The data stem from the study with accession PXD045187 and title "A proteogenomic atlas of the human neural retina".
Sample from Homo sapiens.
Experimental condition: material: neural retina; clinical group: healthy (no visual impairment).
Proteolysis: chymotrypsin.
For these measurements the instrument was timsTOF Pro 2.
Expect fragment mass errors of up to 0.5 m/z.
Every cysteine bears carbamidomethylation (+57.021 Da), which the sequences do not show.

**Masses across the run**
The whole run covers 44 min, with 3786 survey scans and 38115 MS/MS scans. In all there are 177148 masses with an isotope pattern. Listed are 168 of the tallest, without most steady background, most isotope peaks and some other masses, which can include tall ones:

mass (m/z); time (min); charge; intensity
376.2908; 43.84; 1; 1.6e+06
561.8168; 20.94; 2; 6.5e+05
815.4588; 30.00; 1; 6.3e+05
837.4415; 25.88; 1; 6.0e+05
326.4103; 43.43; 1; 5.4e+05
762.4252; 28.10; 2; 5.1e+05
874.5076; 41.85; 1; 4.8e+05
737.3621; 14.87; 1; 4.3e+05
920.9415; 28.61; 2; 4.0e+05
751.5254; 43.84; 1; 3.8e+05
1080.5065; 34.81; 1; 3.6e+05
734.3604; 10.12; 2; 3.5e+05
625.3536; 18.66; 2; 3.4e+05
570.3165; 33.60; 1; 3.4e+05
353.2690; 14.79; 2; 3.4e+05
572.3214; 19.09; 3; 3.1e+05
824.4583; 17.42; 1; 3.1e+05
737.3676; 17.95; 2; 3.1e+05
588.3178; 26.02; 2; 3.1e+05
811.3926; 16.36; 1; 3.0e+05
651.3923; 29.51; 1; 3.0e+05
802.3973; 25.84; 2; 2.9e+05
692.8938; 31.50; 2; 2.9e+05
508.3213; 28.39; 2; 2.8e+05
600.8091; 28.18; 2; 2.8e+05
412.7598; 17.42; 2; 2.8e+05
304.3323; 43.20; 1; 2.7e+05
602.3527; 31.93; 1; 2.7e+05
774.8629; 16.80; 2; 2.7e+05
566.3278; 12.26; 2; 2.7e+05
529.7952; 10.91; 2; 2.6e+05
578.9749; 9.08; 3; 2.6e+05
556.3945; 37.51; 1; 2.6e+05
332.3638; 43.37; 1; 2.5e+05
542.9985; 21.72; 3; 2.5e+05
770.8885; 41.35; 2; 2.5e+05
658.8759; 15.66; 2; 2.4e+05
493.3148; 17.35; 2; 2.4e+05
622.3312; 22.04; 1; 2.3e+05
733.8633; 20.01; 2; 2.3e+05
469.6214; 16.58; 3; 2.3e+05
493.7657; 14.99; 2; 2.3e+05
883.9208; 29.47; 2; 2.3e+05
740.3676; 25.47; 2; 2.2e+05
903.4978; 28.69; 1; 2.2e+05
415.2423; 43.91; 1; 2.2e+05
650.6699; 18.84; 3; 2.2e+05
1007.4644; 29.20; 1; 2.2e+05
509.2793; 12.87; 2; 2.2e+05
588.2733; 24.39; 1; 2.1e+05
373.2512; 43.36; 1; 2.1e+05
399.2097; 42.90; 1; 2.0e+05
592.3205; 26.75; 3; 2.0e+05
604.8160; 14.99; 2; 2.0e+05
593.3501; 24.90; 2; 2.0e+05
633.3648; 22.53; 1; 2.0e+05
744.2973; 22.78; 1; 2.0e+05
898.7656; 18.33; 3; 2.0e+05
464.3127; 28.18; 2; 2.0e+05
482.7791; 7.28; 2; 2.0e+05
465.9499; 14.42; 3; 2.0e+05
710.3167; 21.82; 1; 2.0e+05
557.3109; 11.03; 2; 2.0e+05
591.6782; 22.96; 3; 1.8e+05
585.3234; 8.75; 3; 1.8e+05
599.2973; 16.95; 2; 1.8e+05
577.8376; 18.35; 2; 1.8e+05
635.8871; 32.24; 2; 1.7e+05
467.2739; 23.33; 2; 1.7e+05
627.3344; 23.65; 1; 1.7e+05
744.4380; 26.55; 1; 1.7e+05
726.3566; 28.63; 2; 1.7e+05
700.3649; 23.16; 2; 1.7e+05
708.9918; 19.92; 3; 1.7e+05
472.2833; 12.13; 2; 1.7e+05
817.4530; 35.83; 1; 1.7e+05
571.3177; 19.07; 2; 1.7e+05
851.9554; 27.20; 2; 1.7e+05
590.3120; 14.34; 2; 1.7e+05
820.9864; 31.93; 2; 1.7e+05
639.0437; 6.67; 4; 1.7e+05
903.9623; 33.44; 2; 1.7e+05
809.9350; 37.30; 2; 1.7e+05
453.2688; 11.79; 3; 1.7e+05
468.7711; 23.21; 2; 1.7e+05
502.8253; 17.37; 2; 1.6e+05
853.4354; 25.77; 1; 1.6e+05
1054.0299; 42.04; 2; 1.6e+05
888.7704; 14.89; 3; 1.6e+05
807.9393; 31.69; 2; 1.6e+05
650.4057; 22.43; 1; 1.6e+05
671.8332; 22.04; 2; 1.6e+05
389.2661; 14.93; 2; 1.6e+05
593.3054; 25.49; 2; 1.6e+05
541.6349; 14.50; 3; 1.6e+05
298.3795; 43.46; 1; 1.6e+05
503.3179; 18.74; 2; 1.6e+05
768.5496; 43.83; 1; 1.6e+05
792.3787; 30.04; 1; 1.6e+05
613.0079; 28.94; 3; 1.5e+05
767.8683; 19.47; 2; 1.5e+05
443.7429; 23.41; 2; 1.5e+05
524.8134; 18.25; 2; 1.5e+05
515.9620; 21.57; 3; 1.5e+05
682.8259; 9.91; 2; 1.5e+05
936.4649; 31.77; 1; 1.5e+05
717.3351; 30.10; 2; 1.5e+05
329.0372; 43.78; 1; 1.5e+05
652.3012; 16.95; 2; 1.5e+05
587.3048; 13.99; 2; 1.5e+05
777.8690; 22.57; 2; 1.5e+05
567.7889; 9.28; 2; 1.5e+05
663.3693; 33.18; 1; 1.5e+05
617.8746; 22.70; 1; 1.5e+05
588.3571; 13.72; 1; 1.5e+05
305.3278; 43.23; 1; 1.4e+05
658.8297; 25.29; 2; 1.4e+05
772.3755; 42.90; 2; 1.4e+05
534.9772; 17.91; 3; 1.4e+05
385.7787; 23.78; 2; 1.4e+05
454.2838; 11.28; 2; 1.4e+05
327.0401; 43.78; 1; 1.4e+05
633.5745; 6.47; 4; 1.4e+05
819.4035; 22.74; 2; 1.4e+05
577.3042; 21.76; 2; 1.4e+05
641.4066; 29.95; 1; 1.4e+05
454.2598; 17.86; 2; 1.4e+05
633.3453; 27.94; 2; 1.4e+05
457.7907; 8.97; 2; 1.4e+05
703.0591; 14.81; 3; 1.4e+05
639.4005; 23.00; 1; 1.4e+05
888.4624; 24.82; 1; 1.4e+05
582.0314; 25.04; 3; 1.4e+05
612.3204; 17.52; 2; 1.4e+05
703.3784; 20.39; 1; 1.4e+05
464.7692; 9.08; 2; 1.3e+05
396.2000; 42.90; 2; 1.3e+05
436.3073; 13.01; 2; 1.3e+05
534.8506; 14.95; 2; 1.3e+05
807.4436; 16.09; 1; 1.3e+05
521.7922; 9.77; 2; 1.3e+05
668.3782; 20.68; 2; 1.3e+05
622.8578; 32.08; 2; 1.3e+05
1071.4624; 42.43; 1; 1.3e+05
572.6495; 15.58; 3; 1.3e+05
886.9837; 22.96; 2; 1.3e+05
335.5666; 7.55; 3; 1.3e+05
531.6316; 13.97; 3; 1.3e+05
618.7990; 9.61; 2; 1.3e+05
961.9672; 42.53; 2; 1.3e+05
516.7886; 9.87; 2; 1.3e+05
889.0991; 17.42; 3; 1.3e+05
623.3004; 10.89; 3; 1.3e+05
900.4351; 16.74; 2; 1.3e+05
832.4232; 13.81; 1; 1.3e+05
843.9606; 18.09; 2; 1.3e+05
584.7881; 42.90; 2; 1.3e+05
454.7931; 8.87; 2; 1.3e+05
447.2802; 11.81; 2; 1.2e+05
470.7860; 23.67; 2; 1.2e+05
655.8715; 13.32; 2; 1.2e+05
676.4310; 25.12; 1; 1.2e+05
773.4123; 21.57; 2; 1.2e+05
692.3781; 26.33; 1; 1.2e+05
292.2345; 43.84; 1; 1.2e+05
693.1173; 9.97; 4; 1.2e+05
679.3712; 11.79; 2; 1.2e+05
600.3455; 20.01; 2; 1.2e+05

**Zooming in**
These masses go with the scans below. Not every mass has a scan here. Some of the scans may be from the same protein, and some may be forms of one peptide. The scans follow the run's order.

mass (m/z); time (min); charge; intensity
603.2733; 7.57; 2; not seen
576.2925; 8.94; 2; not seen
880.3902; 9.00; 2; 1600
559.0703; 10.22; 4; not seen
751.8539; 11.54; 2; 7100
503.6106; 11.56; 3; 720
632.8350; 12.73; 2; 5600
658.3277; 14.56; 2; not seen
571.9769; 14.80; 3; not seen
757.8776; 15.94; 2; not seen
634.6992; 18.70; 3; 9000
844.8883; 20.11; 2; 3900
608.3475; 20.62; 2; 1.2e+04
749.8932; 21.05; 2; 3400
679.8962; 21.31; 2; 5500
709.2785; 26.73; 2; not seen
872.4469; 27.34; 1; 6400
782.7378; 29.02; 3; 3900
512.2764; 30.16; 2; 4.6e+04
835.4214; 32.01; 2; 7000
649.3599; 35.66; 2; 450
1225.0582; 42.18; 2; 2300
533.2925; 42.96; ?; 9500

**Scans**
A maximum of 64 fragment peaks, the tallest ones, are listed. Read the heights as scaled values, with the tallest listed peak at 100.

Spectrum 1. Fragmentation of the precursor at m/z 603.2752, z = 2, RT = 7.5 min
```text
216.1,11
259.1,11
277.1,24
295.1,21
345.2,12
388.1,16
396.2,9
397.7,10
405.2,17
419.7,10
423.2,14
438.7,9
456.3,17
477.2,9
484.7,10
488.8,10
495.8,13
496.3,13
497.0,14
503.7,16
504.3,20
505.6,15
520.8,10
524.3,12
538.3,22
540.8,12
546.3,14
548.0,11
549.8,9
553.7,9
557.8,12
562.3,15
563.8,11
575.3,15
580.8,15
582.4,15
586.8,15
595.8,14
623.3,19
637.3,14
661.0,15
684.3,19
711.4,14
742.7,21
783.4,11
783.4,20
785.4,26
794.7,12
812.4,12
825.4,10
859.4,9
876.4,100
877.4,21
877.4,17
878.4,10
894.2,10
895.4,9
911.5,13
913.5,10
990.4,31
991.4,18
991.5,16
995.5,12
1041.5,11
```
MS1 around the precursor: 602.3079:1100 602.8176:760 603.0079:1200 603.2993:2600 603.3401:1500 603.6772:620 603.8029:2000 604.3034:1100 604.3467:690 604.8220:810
Call: NTNPKEVQEM[Oxidation] (99%)
Source protein: Alpha-adducin (ADD1, P35611)
Labelled peaks: 295.1 y2 | 423.2 y3 | 876.4 y7 | 438.7 y7^2 | 990.4 y8 | 495.8 y8^2 | 546.3 y9^2 | 216.1 b2 | 684.3 b6 | 783.4 b7 | 911.5 b8 | 277.1 y2-18 | 405.2 y3-18 | 504.3 y4-18 | 859.4 y7-17 | 538.3 b5-17 | 877.4 y7 M+1 | 991.4 y8 M+1

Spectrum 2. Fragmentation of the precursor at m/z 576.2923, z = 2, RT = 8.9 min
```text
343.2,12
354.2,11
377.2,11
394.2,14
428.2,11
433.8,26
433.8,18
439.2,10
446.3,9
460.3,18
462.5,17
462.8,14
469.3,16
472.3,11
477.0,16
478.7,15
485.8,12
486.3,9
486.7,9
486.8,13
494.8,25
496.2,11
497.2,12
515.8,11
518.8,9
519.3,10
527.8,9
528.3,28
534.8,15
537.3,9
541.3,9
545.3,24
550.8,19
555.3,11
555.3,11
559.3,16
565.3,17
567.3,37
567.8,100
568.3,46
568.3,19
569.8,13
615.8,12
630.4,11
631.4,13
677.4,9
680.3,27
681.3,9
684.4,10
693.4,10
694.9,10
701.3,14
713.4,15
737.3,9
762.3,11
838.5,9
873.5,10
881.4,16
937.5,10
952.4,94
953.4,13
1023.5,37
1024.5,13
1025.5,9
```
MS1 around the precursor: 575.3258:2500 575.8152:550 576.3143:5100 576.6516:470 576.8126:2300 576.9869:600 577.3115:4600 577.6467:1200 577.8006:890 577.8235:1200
Call: KAASNLRDNY (99%)
Source protein: Protein disulfide-isomerase A3 (PDIA3, P30101)
Labelled peaks: 680.3 y5 | 881.4 y7 | 952.4 y8 | 1023.5 y9 | 472.3 b5 | 838.5 b8-18 | 681.3 y5 M+1 | 1024.5 y9 M+1

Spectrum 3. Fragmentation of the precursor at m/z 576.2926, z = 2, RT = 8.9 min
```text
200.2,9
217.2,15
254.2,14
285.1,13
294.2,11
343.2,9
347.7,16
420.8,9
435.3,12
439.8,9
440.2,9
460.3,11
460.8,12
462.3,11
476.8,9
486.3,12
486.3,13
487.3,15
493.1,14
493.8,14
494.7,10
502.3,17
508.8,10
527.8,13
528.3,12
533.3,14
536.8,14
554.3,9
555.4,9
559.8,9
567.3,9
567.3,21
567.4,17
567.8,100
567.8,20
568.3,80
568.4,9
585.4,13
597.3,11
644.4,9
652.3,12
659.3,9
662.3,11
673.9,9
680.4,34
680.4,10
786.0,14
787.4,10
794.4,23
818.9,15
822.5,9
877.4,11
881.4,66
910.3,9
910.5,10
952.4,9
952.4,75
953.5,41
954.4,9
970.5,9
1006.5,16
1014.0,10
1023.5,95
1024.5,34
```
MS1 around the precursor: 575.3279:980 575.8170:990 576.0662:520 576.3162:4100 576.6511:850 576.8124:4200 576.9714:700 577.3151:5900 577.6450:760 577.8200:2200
The same precursor as scan 2 and at about the same time. Shared peaks include that scan's y5, y7, y8 and y9.
Call: KAASNLRDNY (99%)
Source protein: Protein disulfide-isomerase A3 (PDIA3, P30101)
Labelled peaks: 680.4 y5 | 794.4 y6 | 881.4 y7 | 952.4 y8 | 1023.5 y9 | 200.2 b2 | 585.4 b6 | 970.5 b9 | 662.3 y5-18 | 1006.5 y9-17 | 254.2 b3-17 | 953.5 y8 M+1 | 1024.5 y9 M+1

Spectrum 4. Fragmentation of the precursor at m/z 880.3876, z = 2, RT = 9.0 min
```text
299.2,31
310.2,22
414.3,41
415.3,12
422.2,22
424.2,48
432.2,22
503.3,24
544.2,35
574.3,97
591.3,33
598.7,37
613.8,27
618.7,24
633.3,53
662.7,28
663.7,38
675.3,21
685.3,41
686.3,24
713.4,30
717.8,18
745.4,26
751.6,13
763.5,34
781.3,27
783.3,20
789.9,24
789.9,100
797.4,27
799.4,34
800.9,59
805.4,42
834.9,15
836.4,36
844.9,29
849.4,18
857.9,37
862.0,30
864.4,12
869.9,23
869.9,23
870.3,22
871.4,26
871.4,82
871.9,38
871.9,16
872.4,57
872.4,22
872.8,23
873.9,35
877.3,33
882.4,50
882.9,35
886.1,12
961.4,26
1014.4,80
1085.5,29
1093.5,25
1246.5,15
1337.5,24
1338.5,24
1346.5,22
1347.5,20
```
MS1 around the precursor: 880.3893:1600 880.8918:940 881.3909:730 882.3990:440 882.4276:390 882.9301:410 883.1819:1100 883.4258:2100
Call: AKVDCTANTNTCNKY (99%)
Source protein: Protein disulfide-isomerase A3 (PDIA3, P30101)
Labelled peaks: 310.2 y2 | 424.2 y3 | 685.3 y5 | 799.4 y6 | 1014.4 y8 | 1085.5 y9 | 1346.5 y11 | 844.9 y14^2 | 299.2 b3 | 414.3 b4 | 574.3 b5 | 675.3 b6 | 961.4 b9 | 789.9 b14^2 | 871.4 p-18^2 | 415.3 b4 M+1 | 686.3 y5 M+1 | 1347.5 y11 M+1

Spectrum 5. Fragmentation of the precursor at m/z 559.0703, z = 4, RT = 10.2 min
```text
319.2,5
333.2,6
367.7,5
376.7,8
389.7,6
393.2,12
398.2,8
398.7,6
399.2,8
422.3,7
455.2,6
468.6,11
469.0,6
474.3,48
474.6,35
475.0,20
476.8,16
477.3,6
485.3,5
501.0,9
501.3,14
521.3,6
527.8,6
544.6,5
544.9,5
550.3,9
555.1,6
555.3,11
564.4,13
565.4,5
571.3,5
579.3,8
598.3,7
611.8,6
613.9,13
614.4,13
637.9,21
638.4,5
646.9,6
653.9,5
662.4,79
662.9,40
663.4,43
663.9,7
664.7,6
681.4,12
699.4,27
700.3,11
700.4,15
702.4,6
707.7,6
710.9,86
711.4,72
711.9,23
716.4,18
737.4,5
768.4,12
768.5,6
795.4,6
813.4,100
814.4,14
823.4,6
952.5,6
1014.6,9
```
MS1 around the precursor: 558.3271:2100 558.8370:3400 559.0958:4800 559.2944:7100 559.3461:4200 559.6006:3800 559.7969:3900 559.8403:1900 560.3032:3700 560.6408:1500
Call: LQREATNPPVIQEEKPKKK (99%)
Source protein: Protein disulfide-isomerase A3 (PDIA3, P30101)
Labelled peaks: 1014.6 y8 | 564.4 y9^2 | 376.7 y9^3 | 613.9 y10^2 | 662.4 y11^2 | 710.9 y12^2 | 474.3 y12^3 | 768.4 y13^2 | 398.2 b3 | 598.3 b5 | 699.4 b6 | 813.4 b7 | 681.4 b6-18 | 795.4 b7-18 | 700.3 b6 M+1 | 814.4 b7 M+1

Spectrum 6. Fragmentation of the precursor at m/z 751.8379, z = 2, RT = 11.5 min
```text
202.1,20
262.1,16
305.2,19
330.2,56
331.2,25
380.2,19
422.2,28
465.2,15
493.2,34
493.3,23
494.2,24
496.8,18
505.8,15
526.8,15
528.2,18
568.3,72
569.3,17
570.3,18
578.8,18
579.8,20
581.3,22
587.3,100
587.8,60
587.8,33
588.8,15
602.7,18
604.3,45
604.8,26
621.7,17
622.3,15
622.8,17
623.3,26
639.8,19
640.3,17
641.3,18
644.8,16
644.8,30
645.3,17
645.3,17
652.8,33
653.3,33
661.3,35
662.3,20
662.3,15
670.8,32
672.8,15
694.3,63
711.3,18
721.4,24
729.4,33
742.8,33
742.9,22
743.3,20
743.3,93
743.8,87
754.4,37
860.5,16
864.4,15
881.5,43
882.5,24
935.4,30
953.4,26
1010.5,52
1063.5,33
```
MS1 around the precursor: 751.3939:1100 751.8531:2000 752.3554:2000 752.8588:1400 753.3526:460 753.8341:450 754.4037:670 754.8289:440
Call: DVDYEKNAKGSNY (99%)
Source protein: Protein disulfide-isomerase A3 (PDIA3, P30101)
Labelled peaks: 568.3 y5 | 881.5 y8 | 1010.5 y9 | 505.8 y9^2 | 587.3 y10^2 | 644.8 y11^2 | 694.3 y12^2 | 330.2 b3 | 493.2 b4 | 864.4 b7 | 935.4 b8 | 1063.5 b9 | 661.3 b12^2 | 422.2 y4-18 | 465.2 a4 | 604.3 b5-18 or b11^2 | 622.3 b5 or y6-17 | 742.8 p-18^2 | 569.3 y5 M+1 | 882.5 y8 M+1

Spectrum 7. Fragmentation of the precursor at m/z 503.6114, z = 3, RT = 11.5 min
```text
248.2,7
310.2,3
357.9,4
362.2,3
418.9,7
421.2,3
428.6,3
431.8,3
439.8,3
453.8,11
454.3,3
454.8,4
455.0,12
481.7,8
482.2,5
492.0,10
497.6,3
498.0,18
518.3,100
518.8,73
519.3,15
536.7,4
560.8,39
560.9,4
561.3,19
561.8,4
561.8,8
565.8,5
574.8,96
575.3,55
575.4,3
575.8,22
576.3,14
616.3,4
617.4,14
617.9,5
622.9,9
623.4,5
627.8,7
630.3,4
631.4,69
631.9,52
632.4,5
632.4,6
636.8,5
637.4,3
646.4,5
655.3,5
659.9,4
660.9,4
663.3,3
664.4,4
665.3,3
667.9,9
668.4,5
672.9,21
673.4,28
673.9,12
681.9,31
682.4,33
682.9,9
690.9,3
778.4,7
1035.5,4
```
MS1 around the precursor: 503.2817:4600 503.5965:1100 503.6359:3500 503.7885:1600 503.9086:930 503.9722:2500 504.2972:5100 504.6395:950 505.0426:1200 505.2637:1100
Call: QKMQSPHAKLEVL (95%)
Source protein: Sphingomyelin phosphodiesterase 4 (SMPD4, Q9NXE4)
Labelled peaks: 453.8 y8^2 | 561.3 y10^2 | 690.9 y12^2 | 455.0 b8^2 | 518.8 b9^2 | 575.3 b10^2

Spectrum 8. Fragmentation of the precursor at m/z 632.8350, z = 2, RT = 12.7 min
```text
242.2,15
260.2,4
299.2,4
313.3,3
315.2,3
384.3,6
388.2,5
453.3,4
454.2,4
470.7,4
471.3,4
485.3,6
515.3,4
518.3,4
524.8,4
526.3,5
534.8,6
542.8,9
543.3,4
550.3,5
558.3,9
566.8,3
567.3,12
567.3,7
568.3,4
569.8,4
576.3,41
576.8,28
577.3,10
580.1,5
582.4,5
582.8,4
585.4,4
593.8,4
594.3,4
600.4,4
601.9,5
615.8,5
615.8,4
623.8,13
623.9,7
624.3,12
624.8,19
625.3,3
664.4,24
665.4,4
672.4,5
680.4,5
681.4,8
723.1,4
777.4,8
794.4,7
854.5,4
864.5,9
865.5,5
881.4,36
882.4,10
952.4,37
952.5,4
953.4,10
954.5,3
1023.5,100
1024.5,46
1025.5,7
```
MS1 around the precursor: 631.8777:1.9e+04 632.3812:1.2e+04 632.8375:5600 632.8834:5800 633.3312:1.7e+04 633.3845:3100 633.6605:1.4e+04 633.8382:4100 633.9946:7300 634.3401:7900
Compared with scan 3, this peptide measures about 113.08 Da heavier. The peaks in common include that scan's y6, y7, y8 and y9. Shifted by that mass: scan 3's b2 to 313.3 (b3 here).
Call: LKAASNLRDNY (99%)
Source protein: Protein disulfide-isomerase A3 (PDIA3, P30101)
Labelled peaks: 567.3 y4 | 794.4 y6 | 881.4 y7 | 952.4 y8 | 1023.5 y9 | 576.3 y10^2 | 242.2 b2 | 313.3 b3 | 384.3 b4 | 471.3 b5 | 585.4 b6 | 854.5 b8 | 550.3 y4-17 | 777.4 y6-17 | 864.5 y7-17 | 453.3 b5-18 | 454.2 b5-17 | 681.4 b7-17 | 623.8 p-18^2 | 865.5 y7-17 M+1 | 882.4 y7 M+1 | 1024.5 y9 M+1

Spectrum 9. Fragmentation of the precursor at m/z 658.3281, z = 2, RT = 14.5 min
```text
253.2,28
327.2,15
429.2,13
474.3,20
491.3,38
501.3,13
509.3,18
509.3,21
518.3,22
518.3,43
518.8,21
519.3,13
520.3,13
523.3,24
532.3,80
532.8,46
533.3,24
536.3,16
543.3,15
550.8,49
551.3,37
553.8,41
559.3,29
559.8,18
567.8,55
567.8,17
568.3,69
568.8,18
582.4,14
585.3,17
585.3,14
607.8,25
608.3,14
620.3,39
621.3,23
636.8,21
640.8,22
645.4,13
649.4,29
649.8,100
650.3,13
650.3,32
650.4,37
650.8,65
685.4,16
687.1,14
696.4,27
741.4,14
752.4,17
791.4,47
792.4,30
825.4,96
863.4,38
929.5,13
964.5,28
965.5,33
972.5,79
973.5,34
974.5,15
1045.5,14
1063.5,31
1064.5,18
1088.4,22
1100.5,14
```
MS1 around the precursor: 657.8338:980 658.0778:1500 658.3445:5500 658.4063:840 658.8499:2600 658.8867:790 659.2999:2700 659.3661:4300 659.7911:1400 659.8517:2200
Call: TNKFEDKTVAY (98%)
Source protein: Protein disulfide-isomerase A3 (PDIA3, P30101)
Labelled peaks: 253.2 y2 | 696.4 y6 | 825.4 y7 | 972.5 y8 | 1100.5 y9 | 550.8 y9^2 | 607.8 y10^2 | 491.3 b4 | 620.3 b5 | 863.4 b7 | 964.5 b8 | 1063.5 b9 | 532.3 b9^2 | 567.8 b10^2 | 327.2 b3-17 | 474.3 b4-17 | 1045.5 b9-18 | 649.4 p-18^2 | 973.5 y8 M+1 | 1064.5 b9 M+1

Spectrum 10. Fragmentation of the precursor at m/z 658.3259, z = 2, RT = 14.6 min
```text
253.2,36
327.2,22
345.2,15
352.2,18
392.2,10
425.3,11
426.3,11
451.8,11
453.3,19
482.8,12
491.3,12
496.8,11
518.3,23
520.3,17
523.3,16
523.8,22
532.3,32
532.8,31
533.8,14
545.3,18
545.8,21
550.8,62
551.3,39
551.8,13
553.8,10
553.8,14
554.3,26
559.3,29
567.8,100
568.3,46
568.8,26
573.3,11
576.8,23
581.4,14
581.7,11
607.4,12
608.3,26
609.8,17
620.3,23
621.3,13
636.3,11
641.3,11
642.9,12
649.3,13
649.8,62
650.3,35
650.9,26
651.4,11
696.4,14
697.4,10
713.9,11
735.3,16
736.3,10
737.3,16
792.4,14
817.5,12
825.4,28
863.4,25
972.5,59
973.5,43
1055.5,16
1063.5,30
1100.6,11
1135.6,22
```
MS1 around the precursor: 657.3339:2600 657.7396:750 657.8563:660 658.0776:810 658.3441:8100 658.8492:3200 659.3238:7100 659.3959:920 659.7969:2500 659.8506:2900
Same precursor as scan 9 and at about the same time. Shared peaks include that scan's b9^2, b10^2, y2, y6, y7, y8, y9 and y9^2.
Call: TNKFEDKTVAY (99%)
Source protein: Protein disulfide-isomerase A3 (PDIA3, P30101)
Labelled peaks: 253.2 y2 | 352.2 y3 | 453.3 y4 | 581.4 y5 | 696.4 y6 | 825.4 y7 | 972.5 y8 | 1100.6 y9 | 550.8 y9^2 | 491.3 b4 | 620.3 b5 | 735.3 b6 | 863.4 b7 | 1063.5 b9 | 532.3 b9^2 | 567.8 b10^2 | 327.2 b3-17 | 649.3 p-18^2 | 973.5 y8 M+1

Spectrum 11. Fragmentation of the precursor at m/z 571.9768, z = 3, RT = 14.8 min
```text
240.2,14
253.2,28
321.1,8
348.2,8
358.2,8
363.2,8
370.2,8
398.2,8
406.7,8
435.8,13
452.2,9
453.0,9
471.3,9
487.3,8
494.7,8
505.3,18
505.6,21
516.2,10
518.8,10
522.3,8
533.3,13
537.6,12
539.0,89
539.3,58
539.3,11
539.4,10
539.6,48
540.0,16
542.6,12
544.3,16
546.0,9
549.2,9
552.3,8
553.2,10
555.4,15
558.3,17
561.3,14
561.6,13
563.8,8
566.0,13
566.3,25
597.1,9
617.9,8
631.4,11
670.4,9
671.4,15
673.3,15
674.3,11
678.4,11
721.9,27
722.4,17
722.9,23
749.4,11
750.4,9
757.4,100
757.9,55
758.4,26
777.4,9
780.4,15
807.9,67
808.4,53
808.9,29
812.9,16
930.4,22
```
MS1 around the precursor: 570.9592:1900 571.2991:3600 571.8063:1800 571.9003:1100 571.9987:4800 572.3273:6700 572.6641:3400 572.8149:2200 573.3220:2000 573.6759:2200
Call: VTASKAIIEKEYQPH (99%)
Source protein: Alpha-adducin (ADD1, P35611)
Labelled peaks: 253.2 y2 | 544.3 y4 | 673.3 y5 | 930.4 y7 | 522.3 y8^2 | 678.4 y11^2 | 721.9 y12^2 | 757.4 y13^2 | 807.9 y14^2 | 539.0 y14^3 | 487.3 b5 | 558.3 b6 | 671.4 b7 | 363.2 y3-18 | 566.3 p-18^3

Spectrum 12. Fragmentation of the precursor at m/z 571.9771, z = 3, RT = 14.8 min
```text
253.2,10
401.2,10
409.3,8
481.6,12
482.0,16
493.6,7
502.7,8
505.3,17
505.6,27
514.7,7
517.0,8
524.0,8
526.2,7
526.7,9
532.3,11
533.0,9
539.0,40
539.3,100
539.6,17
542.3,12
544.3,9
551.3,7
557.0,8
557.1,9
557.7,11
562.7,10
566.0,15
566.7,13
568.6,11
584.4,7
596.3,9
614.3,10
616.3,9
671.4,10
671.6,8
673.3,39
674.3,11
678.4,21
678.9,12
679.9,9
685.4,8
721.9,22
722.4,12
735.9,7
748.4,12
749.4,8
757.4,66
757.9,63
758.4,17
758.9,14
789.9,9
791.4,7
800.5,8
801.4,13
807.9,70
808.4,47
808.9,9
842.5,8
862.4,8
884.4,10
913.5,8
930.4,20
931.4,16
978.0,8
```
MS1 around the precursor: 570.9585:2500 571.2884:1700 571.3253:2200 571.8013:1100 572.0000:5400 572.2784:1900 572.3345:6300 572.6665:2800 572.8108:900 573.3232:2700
Same precursor as scan 11 and at about the same time. Shared peaks include scan 11's y4, y5, y7, y11^2, y12^2, y13^2, y14^2 and y14^3.
Call: VTASKAIIEKEYQPH (99%)
Source protein: Alpha-adducin (ADD1, P35611)
Labelled peaks: 253.2 y2 | 544.3 y4 | 673.3 y5 | 801.4 y6 | 401.2 y6^2 | 930.4 y7 | 614.3 y10^2 | 678.4 y11^2 | 721.9 y12^2 | 757.4 y13^2 | 807.9 y14^2 | 539.3 y14^3 | 671.4 b7 | 913.5 b9 | 526.2 y4-18 | 674.3 y5 M+1

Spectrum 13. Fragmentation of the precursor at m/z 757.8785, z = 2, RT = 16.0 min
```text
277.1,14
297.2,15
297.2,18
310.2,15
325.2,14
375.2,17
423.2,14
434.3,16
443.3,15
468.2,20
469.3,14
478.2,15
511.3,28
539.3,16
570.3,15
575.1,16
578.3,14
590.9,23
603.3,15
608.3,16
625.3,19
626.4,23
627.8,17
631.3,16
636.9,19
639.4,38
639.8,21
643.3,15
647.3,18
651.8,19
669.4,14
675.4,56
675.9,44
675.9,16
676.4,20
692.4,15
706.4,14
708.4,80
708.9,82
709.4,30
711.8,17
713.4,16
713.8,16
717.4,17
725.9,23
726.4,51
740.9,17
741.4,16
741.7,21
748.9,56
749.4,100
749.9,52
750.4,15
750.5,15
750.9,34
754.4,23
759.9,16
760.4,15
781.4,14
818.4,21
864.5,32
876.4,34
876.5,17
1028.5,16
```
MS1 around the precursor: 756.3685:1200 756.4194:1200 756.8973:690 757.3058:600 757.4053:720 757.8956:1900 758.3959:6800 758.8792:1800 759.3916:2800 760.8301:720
Call: VPLNTNPKEVQEM[Oxidation] (45%)
Source protein: Alpha-adducin (ADD1, P35611), if the peptide is right
Labelled peaks: 423.2 y3 | 876.4 y7 | 603.3 y10^2 | 708.4 y12^2 | 310.2 b3 | 639.4 b6 | 864.5 b8 | 675.4 b12^2 | 277.1 y2-18 | 748.9 p-18^2

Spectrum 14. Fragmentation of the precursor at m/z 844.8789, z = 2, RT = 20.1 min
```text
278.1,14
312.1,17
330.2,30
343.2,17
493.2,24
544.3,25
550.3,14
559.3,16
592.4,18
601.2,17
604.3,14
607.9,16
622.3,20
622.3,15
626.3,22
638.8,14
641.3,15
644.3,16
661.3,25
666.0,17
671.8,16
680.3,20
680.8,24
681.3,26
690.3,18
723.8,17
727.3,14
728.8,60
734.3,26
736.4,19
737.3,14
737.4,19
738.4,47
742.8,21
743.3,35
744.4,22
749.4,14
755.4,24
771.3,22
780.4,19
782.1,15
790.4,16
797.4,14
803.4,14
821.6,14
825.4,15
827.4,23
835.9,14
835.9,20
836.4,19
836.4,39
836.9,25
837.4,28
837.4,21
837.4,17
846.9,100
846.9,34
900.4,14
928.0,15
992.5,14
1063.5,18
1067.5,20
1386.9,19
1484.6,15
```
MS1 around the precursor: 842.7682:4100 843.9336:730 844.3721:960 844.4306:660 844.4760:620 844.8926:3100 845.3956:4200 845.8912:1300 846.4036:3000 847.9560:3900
Compared with scan 6, this peptide measures about 186.08 Da heavier. Recurring here: that scan's b3, b4 and b9. Moved by the same mass, divided by the ion's charge: scan 6's y8 to 1067.5 (y9 here), y10^2 to 680.3 (y11^2 here).
Call: DVDYEKNAKGSNYW (99%)
Source protein: Protein disulfide-isomerase A3 (PDIA3, P30101)
Labelled peaks: 626.3 y5 | 825.4 y7 | 1067.5 y9 | 680.3 y11^2 | 330.2 b3 | 493.2 b4 | 622.3 b5 | 1063.5 b9 | 1484.6 b13 | 736.4 y6-18 | 728.8 y12-18^2 | 312.1 b3-18 | 604.3 b5-18 | 835.9 p-18^2

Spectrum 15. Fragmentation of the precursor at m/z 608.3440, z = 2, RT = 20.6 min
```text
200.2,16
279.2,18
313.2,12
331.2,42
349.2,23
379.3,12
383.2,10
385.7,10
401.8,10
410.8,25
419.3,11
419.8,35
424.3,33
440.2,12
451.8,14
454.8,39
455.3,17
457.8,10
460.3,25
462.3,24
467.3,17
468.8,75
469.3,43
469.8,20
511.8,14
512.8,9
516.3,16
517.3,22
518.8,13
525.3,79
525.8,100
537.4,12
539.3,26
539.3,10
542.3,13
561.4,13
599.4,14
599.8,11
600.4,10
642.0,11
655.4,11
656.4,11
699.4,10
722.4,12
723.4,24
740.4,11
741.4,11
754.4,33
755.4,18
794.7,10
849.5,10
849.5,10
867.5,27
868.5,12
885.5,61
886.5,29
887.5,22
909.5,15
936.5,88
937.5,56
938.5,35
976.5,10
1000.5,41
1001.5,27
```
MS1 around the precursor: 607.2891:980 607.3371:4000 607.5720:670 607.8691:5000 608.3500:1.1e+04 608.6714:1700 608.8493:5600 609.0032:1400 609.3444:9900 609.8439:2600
Call: SKDPNIVIAKM (99%)
Source protein: Protein disulfide-isomerase A3 (PDIA3, P30101)
Labelled peaks: 349.2 y3 | 462.3 y4 | 561.4 y5 | 885.5 y8 | 1000.5 y9 | 331.2 b3 | 542.3 b5 | 655.4 b6 | 754.4 b7 | 867.5 b8 | 313.2 b3-18 | 849.5 b8-18 | 599.4 p-18^2 | 755.4 b7 M+1 | 886.5 y8 M+1 | 1001.5 y9 M+1

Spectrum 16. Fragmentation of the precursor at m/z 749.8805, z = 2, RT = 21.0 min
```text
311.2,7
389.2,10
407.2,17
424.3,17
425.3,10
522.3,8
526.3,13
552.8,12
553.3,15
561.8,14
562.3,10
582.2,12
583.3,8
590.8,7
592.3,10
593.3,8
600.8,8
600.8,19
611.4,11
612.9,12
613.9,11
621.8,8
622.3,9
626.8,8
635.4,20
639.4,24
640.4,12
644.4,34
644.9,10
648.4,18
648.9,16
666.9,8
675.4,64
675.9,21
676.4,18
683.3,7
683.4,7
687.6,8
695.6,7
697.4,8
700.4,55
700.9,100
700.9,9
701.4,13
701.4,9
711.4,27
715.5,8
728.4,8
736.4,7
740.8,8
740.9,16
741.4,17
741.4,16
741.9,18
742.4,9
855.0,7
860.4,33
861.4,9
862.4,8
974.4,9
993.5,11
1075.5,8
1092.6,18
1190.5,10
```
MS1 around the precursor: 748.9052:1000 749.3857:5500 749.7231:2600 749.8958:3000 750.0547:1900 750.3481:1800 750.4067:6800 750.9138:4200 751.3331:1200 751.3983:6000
Call: VPLNTNPKEVQEM (99%)
Source protein: Alpha-adducin (ADD1, P35611)
Labelled peaks: 407.2 y3 | 635.4 y5 | 860.4 y7 | 974.4 y8 | 1075.5 y9 | 700.4 y12^2 | 424.3 b4 | 639.4 b6 | 736.4 b7 | 993.5 b9 | 1092.6 b10 | 675.4 b12^2 | 389.2 y3-18 | 622.3 b6-17 | 740.9 p-18^2 | 640.4 b6 M+1 | 861.4 y7 M+1

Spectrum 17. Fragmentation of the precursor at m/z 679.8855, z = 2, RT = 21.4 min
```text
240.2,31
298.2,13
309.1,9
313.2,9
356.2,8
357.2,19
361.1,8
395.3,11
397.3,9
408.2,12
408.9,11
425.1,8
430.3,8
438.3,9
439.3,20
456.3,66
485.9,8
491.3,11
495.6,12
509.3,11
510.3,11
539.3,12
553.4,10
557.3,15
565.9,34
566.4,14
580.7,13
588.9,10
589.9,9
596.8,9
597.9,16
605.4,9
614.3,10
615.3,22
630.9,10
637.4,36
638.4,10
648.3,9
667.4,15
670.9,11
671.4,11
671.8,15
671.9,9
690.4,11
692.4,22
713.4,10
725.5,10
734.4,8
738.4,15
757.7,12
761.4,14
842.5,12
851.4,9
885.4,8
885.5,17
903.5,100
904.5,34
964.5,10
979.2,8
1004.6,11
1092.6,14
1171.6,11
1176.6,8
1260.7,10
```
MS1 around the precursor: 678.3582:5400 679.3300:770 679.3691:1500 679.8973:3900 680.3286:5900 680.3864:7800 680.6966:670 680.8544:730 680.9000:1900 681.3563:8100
Call: VEKVPNPSLKTF (99%)
Source protein: Mapk-regulated corepressor-interacting protein 1 (MCRIP1, C9JLW8)
Labelled peaks: 395.3 y3 | 692.4 y6 | 903.5 y8 | 565.9 y10^2 | 357.2 b3 | 456.3 b4 | 553.4 b5 | 667.4 b6 | 851.4 b8 | 964.5 b9 | 1092.6 b10 | 491.3 y4-17 | 885.5 y8-18 | 438.3 b4-18 | 439.3 b4-17 | 670.9 p-18^2 | 904.5 y8 M+1

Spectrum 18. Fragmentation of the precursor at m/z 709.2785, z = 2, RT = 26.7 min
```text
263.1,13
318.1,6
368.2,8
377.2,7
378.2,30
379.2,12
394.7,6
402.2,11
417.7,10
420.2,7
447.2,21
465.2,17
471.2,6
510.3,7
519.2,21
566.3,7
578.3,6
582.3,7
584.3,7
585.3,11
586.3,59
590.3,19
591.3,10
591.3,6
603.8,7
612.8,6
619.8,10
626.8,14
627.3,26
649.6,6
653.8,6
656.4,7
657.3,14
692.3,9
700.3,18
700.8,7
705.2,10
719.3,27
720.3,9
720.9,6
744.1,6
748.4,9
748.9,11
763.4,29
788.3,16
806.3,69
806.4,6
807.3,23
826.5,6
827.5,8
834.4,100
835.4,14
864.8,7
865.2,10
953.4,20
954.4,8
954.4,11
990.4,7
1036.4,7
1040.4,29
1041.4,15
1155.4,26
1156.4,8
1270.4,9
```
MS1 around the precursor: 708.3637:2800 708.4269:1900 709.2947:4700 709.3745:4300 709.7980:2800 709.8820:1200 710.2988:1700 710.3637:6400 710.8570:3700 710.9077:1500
Call: FDDSFSEAHSEF (99%)
Source protein: Protein disulfide-isomerase A3 (PDIA3, P30101)
Labelled peaks: 519.2 y4 | 590.3 y5 | 719.3 y6 | 806.3 y7 | 953.4 y8 | 1040.4 y9 | 1155.4 y10 | 578.3 y10^2 | 1270.4 y11 | 263.1 b2 | 378.2 b3 | 465.2 b4 | 1036.4 b9 | 788.3 y7-18 | 394.7 y7-18^2 | 447.2 b4-18 | 584.3 a5 | 626.8 b11^2 or y11-18^2 | 700.3 p-18^2 | 720.3 y6 M+1 | 954.4 y8 M+1 | 1041.4 y9 M+1 | 1156.4 y10 M+1

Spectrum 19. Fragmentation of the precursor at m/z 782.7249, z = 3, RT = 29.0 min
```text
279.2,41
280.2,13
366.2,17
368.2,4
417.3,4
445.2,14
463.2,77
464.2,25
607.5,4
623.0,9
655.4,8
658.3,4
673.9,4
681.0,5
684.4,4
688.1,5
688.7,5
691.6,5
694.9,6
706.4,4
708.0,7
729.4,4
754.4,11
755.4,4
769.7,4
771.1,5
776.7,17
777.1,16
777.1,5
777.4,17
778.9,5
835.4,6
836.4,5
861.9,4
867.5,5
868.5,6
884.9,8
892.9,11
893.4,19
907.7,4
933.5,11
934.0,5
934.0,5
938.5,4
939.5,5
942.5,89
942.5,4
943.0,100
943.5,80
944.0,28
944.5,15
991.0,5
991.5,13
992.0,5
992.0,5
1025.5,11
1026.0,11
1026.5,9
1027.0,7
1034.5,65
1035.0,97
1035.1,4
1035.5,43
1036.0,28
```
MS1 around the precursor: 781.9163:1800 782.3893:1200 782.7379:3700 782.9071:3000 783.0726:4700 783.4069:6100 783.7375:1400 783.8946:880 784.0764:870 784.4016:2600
Compared with scan 15, this peptide measures about 1130.48 Da heavier. The peaks in common include scan 15's b6, b7 and b8.
Call: SKDPNIVIAKMDATANDVPSPY (90%)
Source protein: Protein disulfide-isomerase A3 (PDIA3, P30101)
Labelled peaks: 279.2 y2 | 366.2 y3 | 463.2 y4 | 1034.5 y10 | 655.4 b6 | 754.4 b7 | 867.5 b8 | 938.5 b9 | 835.4 b16^2 | 892.9 b17^2 | 943.0 b18^2 | 991.5 b19^2 | 1035.0 b20^2 | 445.2 y4-18 | 933.5 b18-18^2 | 1025.5 b20-18^2 | 776.7 p-18^3 | 464.2 y4 M+1 | 755.4 b7 M+1

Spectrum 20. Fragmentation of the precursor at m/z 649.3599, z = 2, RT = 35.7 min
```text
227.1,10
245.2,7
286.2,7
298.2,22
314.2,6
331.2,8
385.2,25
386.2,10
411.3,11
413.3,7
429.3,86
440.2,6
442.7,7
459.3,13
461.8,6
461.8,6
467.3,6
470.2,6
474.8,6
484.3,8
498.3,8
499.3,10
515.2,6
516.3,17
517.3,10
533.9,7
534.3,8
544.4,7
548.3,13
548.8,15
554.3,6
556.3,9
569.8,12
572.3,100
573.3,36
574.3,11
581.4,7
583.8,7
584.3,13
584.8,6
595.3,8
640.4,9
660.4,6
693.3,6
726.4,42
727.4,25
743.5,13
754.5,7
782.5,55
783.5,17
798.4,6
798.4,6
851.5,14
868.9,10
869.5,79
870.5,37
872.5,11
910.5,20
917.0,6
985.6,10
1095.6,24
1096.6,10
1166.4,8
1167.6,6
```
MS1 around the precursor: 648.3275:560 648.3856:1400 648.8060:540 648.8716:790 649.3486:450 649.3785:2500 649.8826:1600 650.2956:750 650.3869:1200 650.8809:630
Call: KCGLLPISPEAL (99%)
Source protein: Alpha-adducin (ADD1, P35611)
Labelled peaks: 429.3 y4 | 516.3 y5 | 726.4 y7 | 459.3 b4 | 572.3 b5 | 782.5 b7 | 869.5 b8 | 1095.6 b10 | 548.3 b10^2 | 314.2 y3-18 | 411.3 y4-18 | 498.3 y5-18 | 554.3 b5-18 | 851.5 b8-18 | 544.4 a5 | 754.5 a7 | 640.4 p-18^2 | 573.3 b5 M+1 | 727.4 y7 M+1 | 783.5 b7 M+1 | 870.5 b8 M+1 | 1096.6 b10 M+1

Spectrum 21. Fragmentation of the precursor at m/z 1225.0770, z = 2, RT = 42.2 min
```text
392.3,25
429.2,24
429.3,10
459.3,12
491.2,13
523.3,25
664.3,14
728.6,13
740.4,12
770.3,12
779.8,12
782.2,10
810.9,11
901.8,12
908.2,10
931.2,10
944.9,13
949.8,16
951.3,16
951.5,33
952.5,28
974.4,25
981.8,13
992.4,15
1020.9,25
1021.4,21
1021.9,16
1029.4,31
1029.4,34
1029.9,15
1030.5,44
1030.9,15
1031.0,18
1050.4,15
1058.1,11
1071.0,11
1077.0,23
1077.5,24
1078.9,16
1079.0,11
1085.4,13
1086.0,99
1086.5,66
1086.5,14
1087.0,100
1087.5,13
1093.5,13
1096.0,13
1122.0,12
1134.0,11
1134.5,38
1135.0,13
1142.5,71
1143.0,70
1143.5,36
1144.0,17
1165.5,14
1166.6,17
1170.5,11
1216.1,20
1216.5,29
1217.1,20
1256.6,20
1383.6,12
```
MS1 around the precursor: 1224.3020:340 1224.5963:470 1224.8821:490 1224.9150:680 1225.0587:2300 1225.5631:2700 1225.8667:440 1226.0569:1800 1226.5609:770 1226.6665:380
Call: AHTNVESLVNEYDDNGEGIILF (60%)
Source protein: Protein disulfide-isomerase A3 (PDIA3, P30101), if the peptide is right
Labelled peaks: 392.3 y3 | 523.3 b5 | 951.5 b9 | 1029.4 b19^2 | 1086.0 b20^2 | 1142.5 b21^2 | 1216.1 p-18^2

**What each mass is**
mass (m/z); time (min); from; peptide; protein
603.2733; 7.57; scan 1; NTNPKEVQEM[Oxidation]; ADD1
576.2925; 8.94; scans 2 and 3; KAASNLRDNY; PDIA3
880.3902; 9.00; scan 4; AKVDCTANTNTCNKY; PDIA3
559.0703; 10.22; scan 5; LQREATNPPVIQEEKPKKK; PDIA3
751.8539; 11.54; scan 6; DVDYEKNAKGSNY; PDIA3
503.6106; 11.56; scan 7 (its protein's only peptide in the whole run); QKMQSPHAKLEVL; SMPD4 (rests on one peptide)
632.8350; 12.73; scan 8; LKAASNLRDNY; PDIA3
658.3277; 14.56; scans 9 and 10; TNKFEDKTVAY; PDIA3
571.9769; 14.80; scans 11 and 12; VTASKAIIEKEYQPH; ADD1
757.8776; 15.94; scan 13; VPLNTNPKEVQEM[Oxidation] (only a guess); ADD1, if the peptide is right
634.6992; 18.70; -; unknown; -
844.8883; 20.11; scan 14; DVDYEKNAKGSNYW; PDIA3
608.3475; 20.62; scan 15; SKDPNIVIAKM; PDIA3
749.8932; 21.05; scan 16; VPLNTNPKEVQEM; ADD1
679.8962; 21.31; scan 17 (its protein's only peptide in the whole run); VEKVPNPSLKTF; MCRIP1 (rests on one peptide)
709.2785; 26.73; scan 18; FDDSFSEAHSEF; PDIA3
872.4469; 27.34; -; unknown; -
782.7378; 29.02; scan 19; SKDPNIVIAKMDATANDVPSPY; PDIA3
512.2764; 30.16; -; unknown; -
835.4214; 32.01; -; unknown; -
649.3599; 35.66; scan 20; KCGLLPISPEAL; ADD1
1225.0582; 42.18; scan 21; AHTNVESLVNEYDDNGEGIILF (uncertain); PDIA3, if the peptide is right
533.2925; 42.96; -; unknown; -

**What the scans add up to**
- Scans 1, 11, 12, 16 and 20: 4 peptides of Alpha-adducin (ADD1, P35611). These scans cover residues 252-263, 490-502 and 539-553 of its 737 residues. Scan 13 may belong here too.
- Scans 2, 3, 4, 5, 6, 8, 9, 10, 14, 15, 18 and 19: 10 peptides of Protein disulfide-isomerase A3 (PDIA3, P30101). These scans cover residues 81-95, 160-182, 212-222, 266-279, 424-445 and 480-498 of its 505 residues. Scan 21 may belong here too.